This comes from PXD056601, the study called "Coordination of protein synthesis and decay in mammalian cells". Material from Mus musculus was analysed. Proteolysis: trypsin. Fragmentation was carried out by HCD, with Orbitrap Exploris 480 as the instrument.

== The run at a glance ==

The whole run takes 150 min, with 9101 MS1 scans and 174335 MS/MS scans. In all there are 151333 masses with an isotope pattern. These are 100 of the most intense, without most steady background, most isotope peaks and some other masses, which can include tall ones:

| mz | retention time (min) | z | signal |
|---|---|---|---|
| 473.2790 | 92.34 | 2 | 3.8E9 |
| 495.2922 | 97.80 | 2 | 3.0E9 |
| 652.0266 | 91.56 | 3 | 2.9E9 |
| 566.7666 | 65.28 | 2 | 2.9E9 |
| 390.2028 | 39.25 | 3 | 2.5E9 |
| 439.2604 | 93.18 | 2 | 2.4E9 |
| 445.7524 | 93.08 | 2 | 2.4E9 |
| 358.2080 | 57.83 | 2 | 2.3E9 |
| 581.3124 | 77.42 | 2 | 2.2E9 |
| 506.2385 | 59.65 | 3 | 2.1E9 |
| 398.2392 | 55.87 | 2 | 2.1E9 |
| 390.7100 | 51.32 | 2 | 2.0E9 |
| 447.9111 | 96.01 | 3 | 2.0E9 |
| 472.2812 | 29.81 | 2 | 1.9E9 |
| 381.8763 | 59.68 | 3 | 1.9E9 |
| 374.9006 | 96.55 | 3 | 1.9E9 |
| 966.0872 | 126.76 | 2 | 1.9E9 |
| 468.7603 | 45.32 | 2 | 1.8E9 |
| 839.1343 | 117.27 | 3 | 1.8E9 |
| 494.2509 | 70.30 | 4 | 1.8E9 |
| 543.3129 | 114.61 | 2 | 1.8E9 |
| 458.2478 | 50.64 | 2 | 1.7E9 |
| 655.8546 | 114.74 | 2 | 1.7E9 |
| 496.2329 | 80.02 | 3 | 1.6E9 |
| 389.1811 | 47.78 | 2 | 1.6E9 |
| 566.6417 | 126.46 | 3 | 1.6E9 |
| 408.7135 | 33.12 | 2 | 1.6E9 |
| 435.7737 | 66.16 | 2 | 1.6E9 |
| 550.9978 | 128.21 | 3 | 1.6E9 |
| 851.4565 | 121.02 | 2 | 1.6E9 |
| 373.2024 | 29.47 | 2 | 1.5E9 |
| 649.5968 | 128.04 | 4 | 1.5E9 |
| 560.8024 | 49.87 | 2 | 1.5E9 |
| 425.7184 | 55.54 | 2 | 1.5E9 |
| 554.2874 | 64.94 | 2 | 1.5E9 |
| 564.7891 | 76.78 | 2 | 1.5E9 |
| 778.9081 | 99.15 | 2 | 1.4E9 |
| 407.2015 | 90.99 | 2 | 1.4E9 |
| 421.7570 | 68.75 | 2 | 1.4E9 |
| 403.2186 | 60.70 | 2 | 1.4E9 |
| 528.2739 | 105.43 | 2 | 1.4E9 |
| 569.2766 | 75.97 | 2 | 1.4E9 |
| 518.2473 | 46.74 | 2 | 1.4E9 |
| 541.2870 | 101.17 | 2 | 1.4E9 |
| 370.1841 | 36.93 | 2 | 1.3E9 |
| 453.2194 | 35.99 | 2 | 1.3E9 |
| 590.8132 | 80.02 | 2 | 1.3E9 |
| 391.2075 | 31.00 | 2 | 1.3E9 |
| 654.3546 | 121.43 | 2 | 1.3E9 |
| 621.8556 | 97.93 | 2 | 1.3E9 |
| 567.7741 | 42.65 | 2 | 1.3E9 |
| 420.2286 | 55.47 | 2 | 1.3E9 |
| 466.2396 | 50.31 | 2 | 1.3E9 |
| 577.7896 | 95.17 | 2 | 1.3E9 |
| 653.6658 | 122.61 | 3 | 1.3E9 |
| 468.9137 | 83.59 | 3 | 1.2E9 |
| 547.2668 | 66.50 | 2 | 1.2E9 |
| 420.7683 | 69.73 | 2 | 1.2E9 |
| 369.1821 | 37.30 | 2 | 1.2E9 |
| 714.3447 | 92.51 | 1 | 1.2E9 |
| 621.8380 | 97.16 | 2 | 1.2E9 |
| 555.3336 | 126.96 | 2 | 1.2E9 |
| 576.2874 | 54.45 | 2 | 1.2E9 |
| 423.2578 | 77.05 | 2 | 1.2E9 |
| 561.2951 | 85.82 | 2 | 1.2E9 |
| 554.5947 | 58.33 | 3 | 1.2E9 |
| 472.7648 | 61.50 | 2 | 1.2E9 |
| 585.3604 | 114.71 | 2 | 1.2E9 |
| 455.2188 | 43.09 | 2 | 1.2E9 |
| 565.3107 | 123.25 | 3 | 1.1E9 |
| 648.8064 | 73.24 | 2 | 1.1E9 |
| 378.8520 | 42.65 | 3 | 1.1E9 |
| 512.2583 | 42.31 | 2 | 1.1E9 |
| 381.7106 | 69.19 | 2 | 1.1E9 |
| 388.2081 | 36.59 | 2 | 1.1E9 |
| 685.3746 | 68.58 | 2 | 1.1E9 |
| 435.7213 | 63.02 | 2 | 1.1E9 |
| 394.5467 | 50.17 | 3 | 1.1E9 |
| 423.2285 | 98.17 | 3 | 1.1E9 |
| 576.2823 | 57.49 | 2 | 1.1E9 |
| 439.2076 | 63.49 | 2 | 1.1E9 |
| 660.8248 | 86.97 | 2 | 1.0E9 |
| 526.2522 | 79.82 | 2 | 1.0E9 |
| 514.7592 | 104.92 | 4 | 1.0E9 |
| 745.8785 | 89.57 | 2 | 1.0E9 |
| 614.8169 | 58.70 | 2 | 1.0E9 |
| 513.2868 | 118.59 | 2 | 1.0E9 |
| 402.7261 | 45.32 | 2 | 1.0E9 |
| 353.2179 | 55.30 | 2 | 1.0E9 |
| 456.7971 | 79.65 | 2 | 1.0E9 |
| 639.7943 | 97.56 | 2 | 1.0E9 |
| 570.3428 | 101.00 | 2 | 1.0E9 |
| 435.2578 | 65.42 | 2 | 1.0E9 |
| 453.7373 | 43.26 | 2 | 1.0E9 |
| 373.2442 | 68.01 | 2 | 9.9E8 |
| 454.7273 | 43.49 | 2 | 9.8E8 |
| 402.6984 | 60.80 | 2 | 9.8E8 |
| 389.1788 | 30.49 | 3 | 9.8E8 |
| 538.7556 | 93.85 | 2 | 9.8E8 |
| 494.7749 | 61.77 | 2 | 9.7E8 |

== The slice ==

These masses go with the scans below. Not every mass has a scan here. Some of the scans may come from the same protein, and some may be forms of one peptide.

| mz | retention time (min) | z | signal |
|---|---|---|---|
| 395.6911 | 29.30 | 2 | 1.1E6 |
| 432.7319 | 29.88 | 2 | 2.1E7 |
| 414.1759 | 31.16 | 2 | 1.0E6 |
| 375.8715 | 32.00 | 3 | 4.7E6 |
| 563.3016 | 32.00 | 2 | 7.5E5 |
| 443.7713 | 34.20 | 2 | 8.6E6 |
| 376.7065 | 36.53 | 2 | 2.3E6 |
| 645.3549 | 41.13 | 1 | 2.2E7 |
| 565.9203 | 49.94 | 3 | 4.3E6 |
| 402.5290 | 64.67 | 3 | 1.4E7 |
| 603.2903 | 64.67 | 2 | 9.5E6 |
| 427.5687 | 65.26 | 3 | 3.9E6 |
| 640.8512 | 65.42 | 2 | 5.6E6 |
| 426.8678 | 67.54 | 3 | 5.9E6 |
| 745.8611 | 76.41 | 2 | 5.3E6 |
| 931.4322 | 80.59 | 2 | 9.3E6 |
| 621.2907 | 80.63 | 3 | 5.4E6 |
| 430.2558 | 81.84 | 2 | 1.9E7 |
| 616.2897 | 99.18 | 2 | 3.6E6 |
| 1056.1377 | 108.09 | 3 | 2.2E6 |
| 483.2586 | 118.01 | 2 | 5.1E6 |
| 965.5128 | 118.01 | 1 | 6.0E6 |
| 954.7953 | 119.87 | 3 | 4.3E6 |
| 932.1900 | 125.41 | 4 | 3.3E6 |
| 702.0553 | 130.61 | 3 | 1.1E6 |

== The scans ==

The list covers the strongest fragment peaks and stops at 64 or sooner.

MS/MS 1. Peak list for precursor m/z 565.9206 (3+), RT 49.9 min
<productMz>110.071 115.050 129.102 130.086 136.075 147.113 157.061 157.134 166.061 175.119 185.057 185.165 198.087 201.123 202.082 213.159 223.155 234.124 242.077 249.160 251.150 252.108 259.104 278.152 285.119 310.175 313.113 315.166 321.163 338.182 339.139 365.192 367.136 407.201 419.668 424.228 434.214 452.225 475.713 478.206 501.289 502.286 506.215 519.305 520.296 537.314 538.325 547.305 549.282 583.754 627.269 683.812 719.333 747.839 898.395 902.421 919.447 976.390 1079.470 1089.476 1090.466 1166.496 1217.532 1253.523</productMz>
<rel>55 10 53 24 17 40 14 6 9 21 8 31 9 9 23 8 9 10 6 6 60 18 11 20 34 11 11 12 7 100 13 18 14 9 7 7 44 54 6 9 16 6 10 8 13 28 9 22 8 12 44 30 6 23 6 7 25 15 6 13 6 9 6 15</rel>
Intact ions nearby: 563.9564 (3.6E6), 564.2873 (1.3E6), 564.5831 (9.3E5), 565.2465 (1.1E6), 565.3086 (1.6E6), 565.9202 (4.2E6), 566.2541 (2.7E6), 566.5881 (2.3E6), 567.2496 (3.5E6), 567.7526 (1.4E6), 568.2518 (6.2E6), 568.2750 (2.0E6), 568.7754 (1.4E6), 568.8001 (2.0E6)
Annotation: 129.102 = y1-H2O | 130.086 = y1-NH3 | 147.113 = y1 | 185.057 = b2-NH3 | 202.082 = b2 | 242.077 = b3-NH3 | 259.104 = b3 | 278.152 = y2 | 313.113 = b4-NH3 | 407.201 = y3 | 475.713 = y7++ | 583.754 = y9++ | 627.269 = y10++ | 683.812 = y11++ | 719.333 = y12++ | 747.839 = y13++ | 1079.470 = y8 | 1166.496 = y9 | 1253.523 = y10
Plausible peptides:
- SNGALSSEEREEEMK 99%

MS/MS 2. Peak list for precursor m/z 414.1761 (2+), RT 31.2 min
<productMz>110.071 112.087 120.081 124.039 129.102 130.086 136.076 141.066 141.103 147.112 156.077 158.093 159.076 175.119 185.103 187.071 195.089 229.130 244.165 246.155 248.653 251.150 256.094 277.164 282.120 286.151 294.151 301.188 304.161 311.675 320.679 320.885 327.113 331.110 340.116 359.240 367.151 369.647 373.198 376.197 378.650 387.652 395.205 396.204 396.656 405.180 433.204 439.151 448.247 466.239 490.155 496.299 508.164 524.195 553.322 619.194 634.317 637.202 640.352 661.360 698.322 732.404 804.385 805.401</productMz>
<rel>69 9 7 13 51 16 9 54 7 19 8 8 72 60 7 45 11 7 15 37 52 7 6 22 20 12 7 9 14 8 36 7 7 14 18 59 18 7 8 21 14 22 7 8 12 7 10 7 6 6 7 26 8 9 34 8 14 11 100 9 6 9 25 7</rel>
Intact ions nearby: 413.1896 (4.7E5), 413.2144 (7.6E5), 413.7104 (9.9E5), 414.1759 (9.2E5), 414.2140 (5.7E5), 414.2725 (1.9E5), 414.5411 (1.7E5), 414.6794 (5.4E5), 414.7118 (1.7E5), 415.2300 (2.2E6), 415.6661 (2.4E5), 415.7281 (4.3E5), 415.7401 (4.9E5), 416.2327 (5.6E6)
Annotation: -
Plausible peptides: no confident match

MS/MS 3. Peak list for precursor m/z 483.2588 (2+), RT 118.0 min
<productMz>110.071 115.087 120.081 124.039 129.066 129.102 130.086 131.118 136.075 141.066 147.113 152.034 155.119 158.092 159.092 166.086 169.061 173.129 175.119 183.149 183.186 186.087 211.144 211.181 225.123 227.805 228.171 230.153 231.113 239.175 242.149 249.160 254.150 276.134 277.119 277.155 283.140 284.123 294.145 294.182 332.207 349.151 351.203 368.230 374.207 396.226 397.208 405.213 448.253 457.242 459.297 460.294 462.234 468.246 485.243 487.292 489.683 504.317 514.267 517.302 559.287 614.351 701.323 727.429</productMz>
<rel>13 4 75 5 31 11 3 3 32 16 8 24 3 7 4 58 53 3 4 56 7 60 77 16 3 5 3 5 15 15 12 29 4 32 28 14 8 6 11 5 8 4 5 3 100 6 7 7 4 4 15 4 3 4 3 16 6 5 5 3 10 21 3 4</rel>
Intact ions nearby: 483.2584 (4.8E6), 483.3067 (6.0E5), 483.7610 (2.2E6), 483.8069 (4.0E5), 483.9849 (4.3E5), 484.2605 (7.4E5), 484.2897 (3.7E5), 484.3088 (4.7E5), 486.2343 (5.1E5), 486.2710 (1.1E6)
Annotation: 120.081 = imm(F) | 136.075 = imm(Y) | 158.092 = a2 | 166.086 = y1 | 169.061 = b2-NH3 | 186.087 = b2 | 276.134 = y2-H2O | 277.119 = y2-NH3 | 283.140 = b3 | 294.145 = y2 | 368.230 = a4 | 374.207 = int(PIY) | 396.226 = b4 | 405.213 = int(YIQ) | 487.292 = int(PIYI) | 559.287 = b5
Plausible peptides:
- GQPIYIQF 99%

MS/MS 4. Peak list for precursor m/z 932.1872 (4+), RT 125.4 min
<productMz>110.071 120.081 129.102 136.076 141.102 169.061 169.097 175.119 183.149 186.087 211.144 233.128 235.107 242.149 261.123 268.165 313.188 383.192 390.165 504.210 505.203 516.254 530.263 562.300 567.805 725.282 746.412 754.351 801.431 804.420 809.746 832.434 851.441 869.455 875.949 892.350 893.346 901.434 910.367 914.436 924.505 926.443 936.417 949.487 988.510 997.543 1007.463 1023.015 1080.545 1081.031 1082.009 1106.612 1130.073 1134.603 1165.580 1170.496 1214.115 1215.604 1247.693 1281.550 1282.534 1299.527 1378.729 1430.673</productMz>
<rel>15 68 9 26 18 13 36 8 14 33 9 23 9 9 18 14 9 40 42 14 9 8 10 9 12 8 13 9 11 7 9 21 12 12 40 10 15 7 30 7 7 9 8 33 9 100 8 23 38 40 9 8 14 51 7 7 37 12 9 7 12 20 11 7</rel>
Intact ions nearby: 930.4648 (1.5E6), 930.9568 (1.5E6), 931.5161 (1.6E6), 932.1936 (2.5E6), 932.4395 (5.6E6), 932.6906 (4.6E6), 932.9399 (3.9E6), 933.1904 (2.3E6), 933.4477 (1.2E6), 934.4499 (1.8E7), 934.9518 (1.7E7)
Annotation: 110.071 = imm(H) | 120.081 = imm(F) | 129.102 = y1-H2O | 136.076 = imm(Y) | 141.102 = int(PA-CO) | 169.061 = b2-NH3 | 169.097 = int(PA) | 186.087 = b2 | 233.128 = int(PY-CO) | 235.107 = int(FS) | 261.123 = int(PY) | 268.165 = int(PAV) | 383.192 = int(PAVD) | 390.165 = int(PYE) | 504.210 = int(NPYE) | 505.203 = b5 | 530.263 = int(PAVDF) | 567.805 = y10++ | 746.412 = y13++ | 801.431 = y7 | 809.746 = y22+++ | 832.434 = y15++ | 875.949 = y16++ | 892.350 = b9-H2O | 893.346 = b9-NH3 | 910.367 = b9 | 949.487 = y17++ | 997.543 = y9 | 1023.015 = y18++ | 1080.545 = y19++ | 1130.073 = y20++ | 1134.603 = y10 | 1165.580 = y21++ | 1170.496 = b11 | 1214.115 = y22++ | 1247.693 = y11 | 1299.527 = b12 | 1378.729 = y12
Plausible peptides:
- GQFGDSGFNPYEPAVDFFSGDIMIHPVTNRPADK 99%

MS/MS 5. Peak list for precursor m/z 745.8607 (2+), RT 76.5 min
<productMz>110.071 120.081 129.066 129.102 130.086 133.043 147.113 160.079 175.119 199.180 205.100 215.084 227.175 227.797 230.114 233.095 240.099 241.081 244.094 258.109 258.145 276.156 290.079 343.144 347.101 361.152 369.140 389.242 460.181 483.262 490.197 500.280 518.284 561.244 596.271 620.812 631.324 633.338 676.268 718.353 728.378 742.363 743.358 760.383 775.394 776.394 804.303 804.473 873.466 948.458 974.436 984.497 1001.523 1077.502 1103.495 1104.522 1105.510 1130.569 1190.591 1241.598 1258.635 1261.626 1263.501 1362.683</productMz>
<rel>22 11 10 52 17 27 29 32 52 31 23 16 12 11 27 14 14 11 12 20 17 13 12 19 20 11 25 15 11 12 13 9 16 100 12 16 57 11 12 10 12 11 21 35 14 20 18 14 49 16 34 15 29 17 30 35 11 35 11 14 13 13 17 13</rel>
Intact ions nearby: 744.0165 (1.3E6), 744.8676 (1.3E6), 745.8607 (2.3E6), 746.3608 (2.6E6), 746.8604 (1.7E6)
Annotation: 129.102 = y1-H2O | 130.086 = y1-NH3 | 147.113 = y1 | 205.100 = a2 | 215.084 = b2-H2O | 233.095 = b2 | 258.145 = y2-H2O | 276.156 = y2 | 343.144 = b3-H2O | 361.152 = b3 | 389.242 = y3 | 490.197 = b4 | 500.280 = y4-H2O | 518.284 = y4 | 620.812 = y10-H2O++ | 742.363 = y6-H2O | 743.358 = y6-NH3 | 760.383 = y6 | 873.466 = y7 | 984.497 = y8-NH3 | 1001.523 = y8 | 1130.569 = y9 | 1241.598 = y10-NH3 | 1258.635 = y10
Plausible peptides:
- MTQEQLQNELEK 99%

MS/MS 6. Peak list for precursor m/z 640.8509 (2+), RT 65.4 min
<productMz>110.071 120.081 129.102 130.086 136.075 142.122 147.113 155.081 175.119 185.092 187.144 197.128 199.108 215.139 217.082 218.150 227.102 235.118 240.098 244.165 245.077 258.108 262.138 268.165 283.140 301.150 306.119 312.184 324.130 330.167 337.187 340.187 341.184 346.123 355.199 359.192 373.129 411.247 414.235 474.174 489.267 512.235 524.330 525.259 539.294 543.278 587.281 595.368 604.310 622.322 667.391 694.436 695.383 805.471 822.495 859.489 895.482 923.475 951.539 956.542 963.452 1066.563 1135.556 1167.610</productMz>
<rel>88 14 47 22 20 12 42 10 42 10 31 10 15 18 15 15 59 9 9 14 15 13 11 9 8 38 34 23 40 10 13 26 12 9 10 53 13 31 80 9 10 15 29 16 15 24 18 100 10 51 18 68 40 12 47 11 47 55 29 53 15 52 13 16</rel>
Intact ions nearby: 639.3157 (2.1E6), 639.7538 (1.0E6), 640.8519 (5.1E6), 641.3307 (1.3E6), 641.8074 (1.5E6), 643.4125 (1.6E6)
Annotation: 110.071 = imm(H) | 175.119 = y1 | 187.144 = a2 | 197.128 = b2-H2O | 215.139 = b2 | 330.167 = b3 | 346.123 = int(TDE) | 411.247 = y3 | 524.330 = y4 | 595.368 = y5 | 694.436 = y6 | 805.471 = y7-NH3 | 822.495 = y7 | 951.539 = y8 | 1066.563 = y9 | 1167.610 = y10
Plausible peptides:
- LTDEQVALVHR 99%

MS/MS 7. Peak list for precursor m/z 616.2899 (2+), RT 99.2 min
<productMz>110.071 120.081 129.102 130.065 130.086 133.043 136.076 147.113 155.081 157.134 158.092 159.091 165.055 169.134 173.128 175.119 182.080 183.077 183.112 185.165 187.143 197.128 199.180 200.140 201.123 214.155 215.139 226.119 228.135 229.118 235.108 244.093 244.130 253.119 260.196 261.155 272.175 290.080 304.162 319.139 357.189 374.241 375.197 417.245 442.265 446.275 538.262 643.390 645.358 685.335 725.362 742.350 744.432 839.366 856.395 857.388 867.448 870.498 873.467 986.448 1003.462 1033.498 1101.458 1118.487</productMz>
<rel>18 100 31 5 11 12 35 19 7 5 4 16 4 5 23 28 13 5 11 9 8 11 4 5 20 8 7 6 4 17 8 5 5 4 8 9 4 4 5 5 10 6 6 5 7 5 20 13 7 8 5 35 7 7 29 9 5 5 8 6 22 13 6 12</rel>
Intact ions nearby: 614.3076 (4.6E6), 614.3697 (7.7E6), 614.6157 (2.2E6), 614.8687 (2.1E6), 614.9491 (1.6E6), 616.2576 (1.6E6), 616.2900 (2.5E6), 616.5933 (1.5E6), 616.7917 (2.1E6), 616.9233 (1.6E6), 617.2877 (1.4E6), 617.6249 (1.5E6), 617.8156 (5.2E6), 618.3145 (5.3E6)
Annotation: 120.081 = imm(F) | 136.076 = imm(Y) | 158.092 = y1-NH3 | 175.119 = y1 | 201.123 = a2 | 229.118 = b2 | 235.108 = int(YA) | 304.162 = y2 | 319.139 = int(FNG) | 357.189 = y3-H2O | 375.197 = y3 | 538.262 = y4 | 685.335 = y5 | 742.350 = y6 | 839.366 = b7-H2O | 856.395 = y7 | 857.388 = b7 | 986.448 = y8-NH3 | 1003.462 = y8 | 1101.458 = y9-NH3 | 1118.487 = y9
Plausible peptides:
- LDFNGFYAER 99%

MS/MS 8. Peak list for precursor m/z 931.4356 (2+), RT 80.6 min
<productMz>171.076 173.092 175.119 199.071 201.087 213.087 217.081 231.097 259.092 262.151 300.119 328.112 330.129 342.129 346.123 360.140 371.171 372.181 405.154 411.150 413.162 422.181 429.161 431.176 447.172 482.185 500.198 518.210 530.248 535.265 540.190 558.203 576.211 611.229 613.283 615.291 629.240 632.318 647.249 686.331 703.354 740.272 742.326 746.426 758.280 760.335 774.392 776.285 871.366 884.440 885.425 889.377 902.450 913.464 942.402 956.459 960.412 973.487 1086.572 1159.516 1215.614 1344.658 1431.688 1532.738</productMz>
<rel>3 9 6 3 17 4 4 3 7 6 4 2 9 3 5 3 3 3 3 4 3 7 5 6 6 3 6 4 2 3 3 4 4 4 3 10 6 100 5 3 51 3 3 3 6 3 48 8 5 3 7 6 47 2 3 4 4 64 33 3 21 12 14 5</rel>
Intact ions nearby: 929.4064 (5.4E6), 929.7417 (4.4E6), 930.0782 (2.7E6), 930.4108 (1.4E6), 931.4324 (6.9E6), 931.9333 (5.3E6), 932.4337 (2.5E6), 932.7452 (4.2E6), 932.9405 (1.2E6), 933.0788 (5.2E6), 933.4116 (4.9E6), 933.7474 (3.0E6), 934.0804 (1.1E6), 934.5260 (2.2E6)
Annotation: 173.092 = a2 | 175.119 = y1 | 199.071 = int(SE-H2O) | 201.087 = b2 | 213.087 = int(ET-H2O) | 217.081 = int(SE) | 231.097 = int(ET) | 259.092 = int(EE) | 262.151 = y2 | 328.112 = int(SEE-H2O) | 330.129 = b3 | 342.129 = int(EET-H2O) | 346.123 = int(SEE) | 360.140 = int(EET) | 371.171 = int(PLC[Carbamidomethyl]) | 405.154 = y3-NH3 | 413.162 = b4-H2O | 422.181 = y3 | 431.176 = b4 | 447.172 = int(EETS) | 500.198 = b5-H2O | 518.210 = b5 | 535.265 = y4 | 615.291 = y5-NH3 | 629.240 = b6-H2O | 632.318 = y5 | 647.249 = b6 | 686.331 = y6-NH3 | 703.354 = y6 | 758.280 = b7-H2O | 774.392 = y7 | 871.366 = b8-H2O | 884.440 = y8-H2O | 885.425 = y8-NH3 | 889.377 = b8 | 902.450 = y8 | 942.402 = b9-H2O | 956.459 = y9-NH3 | 960.412 = b9 | 973.487 = y9 | 1086.572 = y10 | 1159.516 = b11 | 1215.614 = y11 | 1344.658 = y12 | 1431.688 = y13 | 1532.738 = y14
Plausible peptides:
- AEETSEELAQAAPLC[Carbamidomethyl]SR 99%

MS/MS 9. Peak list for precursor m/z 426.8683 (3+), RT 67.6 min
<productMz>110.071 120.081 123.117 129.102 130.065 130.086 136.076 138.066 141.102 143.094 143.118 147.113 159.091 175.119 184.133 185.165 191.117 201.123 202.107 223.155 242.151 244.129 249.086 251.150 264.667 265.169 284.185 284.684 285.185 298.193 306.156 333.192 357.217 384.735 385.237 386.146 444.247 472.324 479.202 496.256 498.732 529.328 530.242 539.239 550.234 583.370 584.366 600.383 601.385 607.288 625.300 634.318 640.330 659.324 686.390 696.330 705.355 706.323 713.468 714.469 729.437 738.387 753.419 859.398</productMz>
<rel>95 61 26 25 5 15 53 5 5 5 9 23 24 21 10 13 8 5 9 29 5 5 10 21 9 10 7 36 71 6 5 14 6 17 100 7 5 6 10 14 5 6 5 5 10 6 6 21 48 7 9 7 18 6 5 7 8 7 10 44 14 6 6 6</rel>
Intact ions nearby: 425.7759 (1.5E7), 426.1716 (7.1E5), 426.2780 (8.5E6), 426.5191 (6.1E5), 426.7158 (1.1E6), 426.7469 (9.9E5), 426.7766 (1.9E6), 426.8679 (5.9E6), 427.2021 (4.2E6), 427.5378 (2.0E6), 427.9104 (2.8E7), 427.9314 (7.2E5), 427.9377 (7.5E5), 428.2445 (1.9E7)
Annotation: 110.071 = imm(H) | 129.102 = y1-H2O | 130.086 = y1-NH3 | 136.076 = imm(Y) | 147.113 = y1 | 159.091 = imm(W) | 306.156 = int(PAH) | 333.192 = y2 | 496.256 = y3 | 498.732 = y7++ | 607.288 = y4-H2O | 625.300 = y4 | 696.330 = y5 | 859.398 = y6
Plausible peptides:
- NPAHYAEYWK 99%

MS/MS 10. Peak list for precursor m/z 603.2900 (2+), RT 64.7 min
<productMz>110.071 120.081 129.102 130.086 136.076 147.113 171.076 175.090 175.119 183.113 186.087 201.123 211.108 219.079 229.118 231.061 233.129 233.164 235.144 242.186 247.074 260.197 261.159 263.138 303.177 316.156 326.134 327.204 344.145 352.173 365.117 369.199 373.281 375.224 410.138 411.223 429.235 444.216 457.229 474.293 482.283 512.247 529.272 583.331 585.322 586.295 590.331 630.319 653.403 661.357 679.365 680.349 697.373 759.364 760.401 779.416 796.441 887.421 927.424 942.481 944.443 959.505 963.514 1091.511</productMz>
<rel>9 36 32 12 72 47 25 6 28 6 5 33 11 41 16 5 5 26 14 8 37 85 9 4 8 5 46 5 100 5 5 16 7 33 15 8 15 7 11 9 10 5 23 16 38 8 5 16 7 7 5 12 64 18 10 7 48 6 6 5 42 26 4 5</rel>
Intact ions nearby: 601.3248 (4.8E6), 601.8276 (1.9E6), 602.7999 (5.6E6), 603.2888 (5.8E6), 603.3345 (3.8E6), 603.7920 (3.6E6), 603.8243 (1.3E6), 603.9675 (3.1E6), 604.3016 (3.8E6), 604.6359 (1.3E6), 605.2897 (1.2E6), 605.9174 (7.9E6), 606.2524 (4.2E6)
Annotation: 110.071 = imm(H) | 136.076 = imm(Y) | 175.119 = y1 | 219.079 = a2 | 247.074 = b2 | 352.173 = y3-NH3 | 369.199 = y3 | 410.138 = b3 | 482.283 = y4 | 583.331 = y5 | 679.365 = y6-H2O | 680.349 = y6-NH3 | 697.373 = y6 | 779.416 = y7-NH3 | 796.441 = y7 | 942.481 = y8-NH3 | 959.505 = y8
Plausible peptides:
- DMYVNTIGHR 99%

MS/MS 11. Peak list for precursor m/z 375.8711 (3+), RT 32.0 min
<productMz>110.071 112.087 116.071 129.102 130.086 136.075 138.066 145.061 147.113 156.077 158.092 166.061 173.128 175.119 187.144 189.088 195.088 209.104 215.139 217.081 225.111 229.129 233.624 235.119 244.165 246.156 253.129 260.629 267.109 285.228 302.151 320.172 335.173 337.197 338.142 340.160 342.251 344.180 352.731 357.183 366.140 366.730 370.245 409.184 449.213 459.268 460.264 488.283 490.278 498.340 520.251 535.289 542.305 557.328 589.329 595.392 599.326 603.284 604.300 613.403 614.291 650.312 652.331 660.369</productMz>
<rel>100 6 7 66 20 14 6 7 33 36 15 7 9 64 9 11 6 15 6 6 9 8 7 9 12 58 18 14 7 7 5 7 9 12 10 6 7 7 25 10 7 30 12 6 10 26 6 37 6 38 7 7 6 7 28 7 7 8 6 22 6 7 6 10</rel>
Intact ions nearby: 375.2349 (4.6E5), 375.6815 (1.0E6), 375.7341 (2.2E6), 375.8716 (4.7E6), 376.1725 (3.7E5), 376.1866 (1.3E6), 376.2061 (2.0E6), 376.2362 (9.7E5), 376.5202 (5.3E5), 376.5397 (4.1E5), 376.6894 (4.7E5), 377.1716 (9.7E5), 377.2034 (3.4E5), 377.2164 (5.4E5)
Annotation: 110.071 = imm(H) | 112.087 = imm(R-NH3) | 158.092 = y1-NH3 | 175.119 = y1 | 225.111 = b4-NH3++ | 229.129 = y2-NH3 | 233.624 = b4++ | 246.156 = y2 | 260.629 = b5-NH3++ | 320.172 = b3-NH3 | 337.197 = b3 | 344.180 = int(TLE) | 357.183 = y3-H2O | 409.184 = int(AHEA) | 449.213 = b4-NH3 | 488.283 = y4 | 520.251 = b5-NH3 | 589.329 = y5 | 660.369 = y6
Plausible peptides:
- KAHEATLEAR 99%

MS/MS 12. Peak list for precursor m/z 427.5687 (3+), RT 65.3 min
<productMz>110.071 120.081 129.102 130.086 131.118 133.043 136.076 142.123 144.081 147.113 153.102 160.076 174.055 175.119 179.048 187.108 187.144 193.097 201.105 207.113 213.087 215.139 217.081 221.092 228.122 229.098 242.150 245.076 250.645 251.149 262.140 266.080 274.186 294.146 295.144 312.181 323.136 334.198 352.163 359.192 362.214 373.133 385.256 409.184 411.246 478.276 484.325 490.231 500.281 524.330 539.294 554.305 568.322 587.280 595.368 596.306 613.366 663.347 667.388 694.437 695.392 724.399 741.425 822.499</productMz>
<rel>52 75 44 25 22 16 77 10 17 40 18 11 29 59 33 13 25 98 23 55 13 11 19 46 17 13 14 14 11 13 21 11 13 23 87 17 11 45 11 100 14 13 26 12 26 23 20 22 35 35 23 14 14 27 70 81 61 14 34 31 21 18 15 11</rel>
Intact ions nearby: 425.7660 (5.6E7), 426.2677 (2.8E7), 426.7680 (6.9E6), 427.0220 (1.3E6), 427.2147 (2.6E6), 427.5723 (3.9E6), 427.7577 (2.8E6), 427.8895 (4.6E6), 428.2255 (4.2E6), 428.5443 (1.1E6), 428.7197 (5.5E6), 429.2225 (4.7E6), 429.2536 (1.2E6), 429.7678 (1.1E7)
The same neutral mass as scan 6, at another charge and at about the same time. The peaks in common include that scan's b2, y1, y3, y4, y5, y6 and y7.
Annotation: 110.071 = imm(H) | 175.119 = y1 | 187.144 = a2 | 215.139 = b2 | 312.181 = y2 | 411.246 = y3 | 524.330 = y4 | 595.368 = y5 | 694.437 = y6 | 822.499 = y7
Plausible peptides:
- LTDEQVALVHR 99%

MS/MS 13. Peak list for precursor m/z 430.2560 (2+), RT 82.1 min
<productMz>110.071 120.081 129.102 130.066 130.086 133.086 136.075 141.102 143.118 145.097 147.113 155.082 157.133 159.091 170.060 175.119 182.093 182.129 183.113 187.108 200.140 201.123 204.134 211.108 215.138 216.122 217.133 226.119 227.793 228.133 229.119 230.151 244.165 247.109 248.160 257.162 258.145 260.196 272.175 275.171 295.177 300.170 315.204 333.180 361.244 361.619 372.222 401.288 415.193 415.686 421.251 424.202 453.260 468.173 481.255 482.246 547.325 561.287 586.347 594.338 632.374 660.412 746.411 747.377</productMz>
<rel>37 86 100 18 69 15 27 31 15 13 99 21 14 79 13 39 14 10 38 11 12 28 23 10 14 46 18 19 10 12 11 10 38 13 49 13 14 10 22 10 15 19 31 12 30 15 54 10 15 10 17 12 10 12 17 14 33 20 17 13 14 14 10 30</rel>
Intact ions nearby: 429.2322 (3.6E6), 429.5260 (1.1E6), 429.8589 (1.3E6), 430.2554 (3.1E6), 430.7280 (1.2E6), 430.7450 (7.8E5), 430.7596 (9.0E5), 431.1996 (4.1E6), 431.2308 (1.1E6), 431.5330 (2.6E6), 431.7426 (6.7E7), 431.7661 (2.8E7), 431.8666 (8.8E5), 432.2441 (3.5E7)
Annotation: 120.081 = imm(F) | 129.102 = y1-H2O | 130.086 = y1-NH3 | 147.113 = y1 | 200.140 = a2 | 211.108 = b2-NH3 | 228.133 = b2 | 257.162 = y2-H2O | 258.145 = y2-NH3 | 275.171 = y2 | 372.222 = y3 | 421.251 = precursor-H2O++ | 632.374 = y5 | 746.411 = y6
Plausible peptides:
- LNFLPQK 98%

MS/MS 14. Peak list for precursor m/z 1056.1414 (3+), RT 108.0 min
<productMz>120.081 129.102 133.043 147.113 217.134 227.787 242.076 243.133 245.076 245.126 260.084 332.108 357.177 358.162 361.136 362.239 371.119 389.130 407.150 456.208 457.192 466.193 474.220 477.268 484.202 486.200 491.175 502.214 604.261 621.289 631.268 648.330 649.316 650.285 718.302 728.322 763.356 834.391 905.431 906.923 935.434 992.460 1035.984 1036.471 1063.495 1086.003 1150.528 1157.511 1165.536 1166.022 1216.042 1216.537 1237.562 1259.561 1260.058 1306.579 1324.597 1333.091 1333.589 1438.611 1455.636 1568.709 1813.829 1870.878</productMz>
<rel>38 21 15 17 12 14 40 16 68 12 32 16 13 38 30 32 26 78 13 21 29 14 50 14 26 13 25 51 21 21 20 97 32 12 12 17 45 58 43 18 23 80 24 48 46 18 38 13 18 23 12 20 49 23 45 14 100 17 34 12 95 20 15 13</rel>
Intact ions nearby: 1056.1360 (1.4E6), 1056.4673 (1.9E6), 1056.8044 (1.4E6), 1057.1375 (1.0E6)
Annotation: 120.081 = imm(F) | 129.102 = y1-H2O | 133.043 = imm(C(cam)) | 147.113 = y1 | 217.134 = int(PF-CO) | 242.076 = b3-H2O | 243.133 = int(EL) | 245.076 = int(DE) | 245.126 = int(PF) | 260.084 = b3 | 332.108 = int(SDE) | 358.162 = int(DEL) | 361.136 = a4 | 362.239 = y3 | 371.119 = b4-H2O | 389.130 = b4 | 474.220 = a5 | 477.268 = y4 | 484.202 = b5-H2O | 502.214 = b5 | 631.268 = b6-H2O | 648.330 = y6 | 718.302 = b7-H2O | 728.322 = y15++ | 763.356 = y7 | 834.391 = y8 | 905.431 = y9 | 906.923 = y18++ | 935.434 = y19++ | 992.460 = y10 | 1063.495 = y11 | 1150.528 = y12 | 1216.042 = y24++ | 1216.537 = y24++ isotope | 1237.562 = y13 | 1259.561 = y25++ | 1260.058 = y25++ isotope | 1306.579 = y14-H2O | 1324.597 = y14 | 1333.091 = y26++ | 1333.589 = y26++ isotope | 1438.611 = y15-NH3 | 1455.636 = y15 | 1568.709 = y16
Plausible peptides:
- GSDELFSTC[Carbamidomethyl]VSNGPFIMSSSASAAN[Deamidated]GNDSKK 90%
- GSDELFSTC[Carbamidomethyl]VSNGPFIMSSSASAANGN[Deamidated]DSKK 10%

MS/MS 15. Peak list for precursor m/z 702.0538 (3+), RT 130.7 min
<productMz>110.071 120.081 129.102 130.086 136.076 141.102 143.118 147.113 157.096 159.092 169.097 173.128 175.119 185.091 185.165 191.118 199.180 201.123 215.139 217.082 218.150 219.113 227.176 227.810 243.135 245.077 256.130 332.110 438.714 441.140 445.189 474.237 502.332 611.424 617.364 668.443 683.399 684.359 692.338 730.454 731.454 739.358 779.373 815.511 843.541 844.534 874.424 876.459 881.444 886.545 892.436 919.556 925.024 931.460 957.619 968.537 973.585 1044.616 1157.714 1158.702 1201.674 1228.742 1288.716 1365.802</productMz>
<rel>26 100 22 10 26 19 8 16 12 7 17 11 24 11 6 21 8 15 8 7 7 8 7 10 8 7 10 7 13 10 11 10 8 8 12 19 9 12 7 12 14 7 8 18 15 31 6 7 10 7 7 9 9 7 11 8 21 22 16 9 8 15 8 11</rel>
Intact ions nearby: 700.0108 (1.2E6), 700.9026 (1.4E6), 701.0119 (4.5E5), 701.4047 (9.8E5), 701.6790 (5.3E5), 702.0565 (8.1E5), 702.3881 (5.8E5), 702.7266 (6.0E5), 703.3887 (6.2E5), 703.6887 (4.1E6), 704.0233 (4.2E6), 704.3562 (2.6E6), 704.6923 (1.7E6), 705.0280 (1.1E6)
Annotation: 110.071 = imm(H) | 120.081 = imm(F) | 141.102 = a2 | 157.096 = int(PS-CO) | 169.097 = b2 | 175.119 = y1 | 185.091 = int(PS) | 191.118 = int(AF-CO) | 199.180 = int(LL-CO) | 217.082 = int(DT) | 219.113 = int(AF) | 227.176 = int(LL) | 256.130 = b3 | 438.714 = b9++ | 474.237 = b10++ | 611.424 = y5 | 668.443 = y6 | 683.399 = y13++ | 739.358 = b8 | 815.511 = y7 | 886.545 = y8 | 925.024 = y18++ | 968.537 = y19++ | 973.585 = y9 | 1044.616 = y10 | 1157.714 = y11 | 1228.742 = y12 | 1365.802 = y13
Plausible peptides:
- APSPDTAVHALASAFGPLLLR 99%

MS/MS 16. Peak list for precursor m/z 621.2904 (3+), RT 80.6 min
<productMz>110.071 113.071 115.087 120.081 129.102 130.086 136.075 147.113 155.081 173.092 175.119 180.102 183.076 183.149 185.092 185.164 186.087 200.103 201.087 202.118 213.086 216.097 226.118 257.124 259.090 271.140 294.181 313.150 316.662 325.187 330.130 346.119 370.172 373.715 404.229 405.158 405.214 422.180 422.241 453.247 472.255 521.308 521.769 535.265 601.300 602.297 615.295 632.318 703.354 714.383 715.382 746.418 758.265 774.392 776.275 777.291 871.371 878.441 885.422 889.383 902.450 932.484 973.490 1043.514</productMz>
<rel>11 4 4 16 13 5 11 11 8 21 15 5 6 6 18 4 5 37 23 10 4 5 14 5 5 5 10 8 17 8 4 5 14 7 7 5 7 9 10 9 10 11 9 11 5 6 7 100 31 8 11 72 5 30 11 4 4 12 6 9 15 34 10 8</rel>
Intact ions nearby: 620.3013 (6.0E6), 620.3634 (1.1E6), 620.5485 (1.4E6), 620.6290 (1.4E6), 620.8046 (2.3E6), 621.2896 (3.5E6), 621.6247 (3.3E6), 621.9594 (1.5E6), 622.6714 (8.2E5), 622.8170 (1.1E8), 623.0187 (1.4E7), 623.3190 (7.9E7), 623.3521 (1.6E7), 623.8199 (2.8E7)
Same neutral mass as scan 8, at another charge and at about the same time. Shared peaks include that scan's y1, y3, y4, y5, y6, y7, y8 and y9.
Annotation: 173.092 = a2 | 175.119 = y1 | 183.076 = b2-H2O | 201.087 = b2 | 271.140 = int(AQA) | 316.662 = y5++ | 330.130 = b3 | 405.158 = y3-NH3 | 422.180 = y3 | 535.265 = y4 | 632.318 = y5 | 703.354 = y6 | 774.392 = y7 | 871.371 = b8-H2O | 885.422 = y8-NH3 | 889.383 = b8 | 902.450 = y8 | 973.490 = y9
Plausible peptides:
- AEETSEELAQAAPLC[Carbamidomethyl]SR 99%

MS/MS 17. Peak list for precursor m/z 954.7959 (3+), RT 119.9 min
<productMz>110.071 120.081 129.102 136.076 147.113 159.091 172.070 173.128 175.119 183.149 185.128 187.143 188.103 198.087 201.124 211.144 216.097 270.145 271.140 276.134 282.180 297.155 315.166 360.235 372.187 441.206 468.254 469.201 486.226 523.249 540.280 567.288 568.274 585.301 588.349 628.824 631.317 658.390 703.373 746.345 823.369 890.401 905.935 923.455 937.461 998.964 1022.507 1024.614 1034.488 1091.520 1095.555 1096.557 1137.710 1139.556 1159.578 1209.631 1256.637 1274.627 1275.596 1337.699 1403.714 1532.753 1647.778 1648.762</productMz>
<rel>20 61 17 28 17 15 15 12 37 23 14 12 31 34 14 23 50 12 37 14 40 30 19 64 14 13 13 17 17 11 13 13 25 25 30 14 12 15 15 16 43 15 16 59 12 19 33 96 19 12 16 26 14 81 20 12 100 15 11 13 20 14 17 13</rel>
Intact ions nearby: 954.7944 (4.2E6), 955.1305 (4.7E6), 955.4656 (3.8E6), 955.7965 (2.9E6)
Annotation: 110.071 = imm(H) | 120.081 = imm(F) | 136.076 = imm(Y) | 159.091 = imm(W) | 172.070 = int(GN) | 173.128 = int(TV-CO) | 175.119 = y1 | 183.149 = int(PL-CO) | 185.128 = int(LA) | 188.103 = a2 | 198.087 = b2-H2O | 201.124 = int(TV) | 211.144 = int(PL) | 216.097 = b2 | 271.140 = int(VGN) | 282.180 = int(PLA) | 297.155 = b3-H2O | 315.166 = b3 | 360.235 = y3 | 372.187 = b4 | 469.201 = b5-NH3 | 486.226 = b5 | 567.288 = b6-H2O | 568.274 = b6-NH3 | 585.301 = b6 | 588.349 = y5 | 628.824 = y11++ | 703.373 = y6 | 746.345 = int(PLAWYD) | 905.935 = y15++ | 923.455 = y8 | 998.964 = b18++ | 1022.507 = y9 | 1034.488 = y17++ | 1139.556 = y19++ | 1159.578 = y10 | 1256.637 = y11 | 1274.627 = y22++ | 1403.714 = y12 | 1532.753 = y13 | 1647.778 = y14
Plausible peptides:
- NTVGNVPLAWYDEFPHVGYDLDGKR 99%

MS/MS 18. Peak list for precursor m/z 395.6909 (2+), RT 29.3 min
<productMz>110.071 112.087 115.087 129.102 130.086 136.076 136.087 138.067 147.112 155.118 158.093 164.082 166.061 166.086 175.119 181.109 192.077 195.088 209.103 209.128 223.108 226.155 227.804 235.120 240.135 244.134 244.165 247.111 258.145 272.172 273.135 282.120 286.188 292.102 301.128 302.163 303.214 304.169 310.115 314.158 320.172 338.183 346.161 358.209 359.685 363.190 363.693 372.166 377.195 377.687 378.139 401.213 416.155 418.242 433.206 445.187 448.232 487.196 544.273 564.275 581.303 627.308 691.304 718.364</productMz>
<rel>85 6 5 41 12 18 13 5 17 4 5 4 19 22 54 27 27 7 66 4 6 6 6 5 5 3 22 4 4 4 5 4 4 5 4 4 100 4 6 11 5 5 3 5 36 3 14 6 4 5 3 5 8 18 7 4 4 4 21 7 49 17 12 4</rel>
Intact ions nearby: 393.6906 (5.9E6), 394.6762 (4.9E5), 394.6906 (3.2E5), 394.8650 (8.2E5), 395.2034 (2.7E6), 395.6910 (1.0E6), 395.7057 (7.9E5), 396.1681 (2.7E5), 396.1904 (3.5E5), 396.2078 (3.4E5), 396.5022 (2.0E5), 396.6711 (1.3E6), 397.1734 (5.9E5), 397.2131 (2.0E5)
Annotation: 129.102 = y1-H2O | 130.086 = y1-NH3 | 147.112 = y1 | 226.155 = y2-H2O | 244.165 = y2 | 247.111 = b2 | 314.158 = y6-CH4SO++ | 346.161 = y6++ | 358.209 = y3 | 363.693 = precursor-CH4SO++ | 544.273 = y5 | 627.308 = y6-CH4SO | 691.304 = y6
Plausible peptides:
- VM[Oxidation]ADNPK 90%

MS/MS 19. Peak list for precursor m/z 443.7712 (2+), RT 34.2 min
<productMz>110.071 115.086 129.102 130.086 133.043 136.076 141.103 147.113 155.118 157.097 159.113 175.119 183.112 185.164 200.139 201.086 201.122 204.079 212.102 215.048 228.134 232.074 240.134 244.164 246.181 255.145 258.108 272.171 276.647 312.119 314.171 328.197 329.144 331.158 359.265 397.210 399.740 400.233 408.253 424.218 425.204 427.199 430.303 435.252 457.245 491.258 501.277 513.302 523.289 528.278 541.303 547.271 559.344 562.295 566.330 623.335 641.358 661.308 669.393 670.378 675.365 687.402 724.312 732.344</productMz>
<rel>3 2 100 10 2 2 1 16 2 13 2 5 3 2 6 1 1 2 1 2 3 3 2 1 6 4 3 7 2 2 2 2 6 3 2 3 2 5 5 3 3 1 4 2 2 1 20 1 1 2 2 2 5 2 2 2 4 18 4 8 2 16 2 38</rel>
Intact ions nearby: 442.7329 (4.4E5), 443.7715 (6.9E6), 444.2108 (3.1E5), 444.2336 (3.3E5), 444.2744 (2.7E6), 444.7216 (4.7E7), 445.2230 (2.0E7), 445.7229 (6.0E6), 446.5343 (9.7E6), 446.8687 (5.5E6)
Annotation: 129.102 = y1-H2O | 130.086 = y1-NH3 | 147.113 = y1 | 183.112 = b2-NH3 | 200.139 = b2 | 246.181 = y2 | 314.171 = int(EAL) | 328.197 = b3 | 329.144 = int(QEA) | 359.265 = y3 | 399.740 = y7-NH3++ | 408.253 = y7++ | 430.303 = y4 | 528.278 = b5 | 559.344 = y5 | 641.358 = b6 | 669.393 = y6-H2O | 670.378 = y6-NH3 | 687.402 = y6
Plausible peptides:
- AKQEALVK 99%
Likely interfering peptide: GVAC[Carbamidomethyl]TQPR, 2+, precursor 444.72. Ions: 157.097 = b2 | 175.119 = y1 | 228.134 = b3 | 272.171 = y2 | 400.233 = y3 | 501.277 = y4 | 661.308 = y5 | 732.344 = y6

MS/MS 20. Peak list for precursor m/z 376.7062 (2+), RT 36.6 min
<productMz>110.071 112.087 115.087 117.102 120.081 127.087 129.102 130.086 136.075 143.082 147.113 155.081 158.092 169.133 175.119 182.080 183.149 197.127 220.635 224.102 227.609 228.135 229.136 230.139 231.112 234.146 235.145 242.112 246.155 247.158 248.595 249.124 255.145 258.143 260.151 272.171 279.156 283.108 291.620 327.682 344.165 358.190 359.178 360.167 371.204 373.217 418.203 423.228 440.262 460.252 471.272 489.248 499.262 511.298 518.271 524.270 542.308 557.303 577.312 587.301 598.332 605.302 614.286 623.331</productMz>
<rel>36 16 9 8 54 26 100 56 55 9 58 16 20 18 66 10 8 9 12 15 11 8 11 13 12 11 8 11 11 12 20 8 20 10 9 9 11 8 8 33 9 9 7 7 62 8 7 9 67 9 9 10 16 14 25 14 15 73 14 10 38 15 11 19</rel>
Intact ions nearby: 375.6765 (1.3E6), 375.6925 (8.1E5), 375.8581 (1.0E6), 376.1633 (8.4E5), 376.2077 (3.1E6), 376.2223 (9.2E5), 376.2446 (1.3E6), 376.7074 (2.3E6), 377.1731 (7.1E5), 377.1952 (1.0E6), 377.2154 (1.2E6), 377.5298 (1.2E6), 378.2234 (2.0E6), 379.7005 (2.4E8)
Annotation: 112.087 = imm(R-NH3) | 127.087 = a2 | 155.081 = b2 | 158.092 = y1-NH3 | 175.119 = y1 | 220.635 = y4++ | 224.102 = b3-H2O | 242.112 = b3 | 255.145 = y2-NH3 | 272.171 = y2 | 440.262 = y4 | 511.298 = y5 | 598.332 = y6
Plausible peptides:
- GPSAPAPR 95%

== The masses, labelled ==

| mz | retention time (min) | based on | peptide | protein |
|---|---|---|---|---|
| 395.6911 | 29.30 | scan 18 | VM[Oxidation]ADNPK | Eci1 |
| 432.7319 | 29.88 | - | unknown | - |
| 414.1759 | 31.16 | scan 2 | unknown | - |
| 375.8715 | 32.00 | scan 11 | KAHEATLEAR | Erc1 |
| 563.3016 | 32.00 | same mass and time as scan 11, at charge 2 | KAHEATLEAR | Erc1 |
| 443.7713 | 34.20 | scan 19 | AKQEALVK | Fam50a |
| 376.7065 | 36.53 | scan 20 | GPSAPAPR | Tubgcp2 |
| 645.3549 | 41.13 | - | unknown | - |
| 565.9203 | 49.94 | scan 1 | SNGALSSEEREEEMK | Erc1 |
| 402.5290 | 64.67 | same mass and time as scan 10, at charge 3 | DMYVNTIGHR | Eci1 |
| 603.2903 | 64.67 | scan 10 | DMYVNTIGHR | Eci1 |
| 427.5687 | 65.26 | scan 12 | LTDEQVALVHR | Bop1 |
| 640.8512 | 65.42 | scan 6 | LTDEQVALVHR | Bop1 |
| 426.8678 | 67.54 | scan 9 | NPAHYAEYWK | Eci1 |
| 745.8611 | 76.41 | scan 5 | MTQEQLQNELEK | Erc1 |
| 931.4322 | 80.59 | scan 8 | AEETSEELAQAAPLC[Carbamidomethyl]SR | Bop1 |
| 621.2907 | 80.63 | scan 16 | AEETSEELAQAAPLC[Carbamidomethyl]SR | Bop1 |
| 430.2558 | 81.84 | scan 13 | LNFLPQK | Bop1 |
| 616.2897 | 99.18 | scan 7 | LDFNGFYAER | Tubgcp2 |
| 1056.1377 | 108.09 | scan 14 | GSDELFSTC[Carbamidomethyl]VSNGPFIMSSSASAAN[Deamidated]GNDSKK (site uncertain) | Ptbp1 |
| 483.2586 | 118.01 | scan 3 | GQPIYIQF | Ptbp1 |
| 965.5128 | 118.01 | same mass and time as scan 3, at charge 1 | GQPIYIQF | Ptbp1 |
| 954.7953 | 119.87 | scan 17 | NTVGNVPLAWYDEFPHVGYDLDGKR | Bop1 |
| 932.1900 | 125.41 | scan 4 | GQFGDSGFNPYEPAVDFFSGDIMIHPVTNRPADK | Bop1 |
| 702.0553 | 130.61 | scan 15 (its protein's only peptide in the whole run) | APSPDTAVHALASAFGPLLLR | Pik3r2 (rests on one peptide) |

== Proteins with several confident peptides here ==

- Scans 1, 5 and 11: 3 peptides of ELKS/Rab6-interacting/CAST family member 1 (Erc1, Q99MI1). These scans cover residues 410-424, 719-728 and 1071-1082 of its 1120 residues.
- Scans 3 and 14: 2 peptides of Polypyrimidine tract-binding protein 1 (Ptbp1, P17225). These scans cover residues 15-45 and 122-129 of its 555 residues.
- Scans 4, 6, 8, 12, 13, 16 and 17: 5 peptides of Ribosome biogenesis protein BOP1 (Bop1, P97452). These scans cover residues 80-96, 120-144, 182-192, 196-229 and 326-332 of its 732 residues.
- Scans 7 and 20: 2 peptides of Gamma-tubulin complex component 2 (Tubgcp2, Q921G8). These scans cover residues 862-871 and 892-899 of its 905 residues.
- Scans 9, 10 and 18: 3 peptides of Enoyl-CoA delta isomerase 1, mitochondrial (Eci1, P42125). These scans cover residues 104-113, 152-158 and 178-187 of its 289 residues.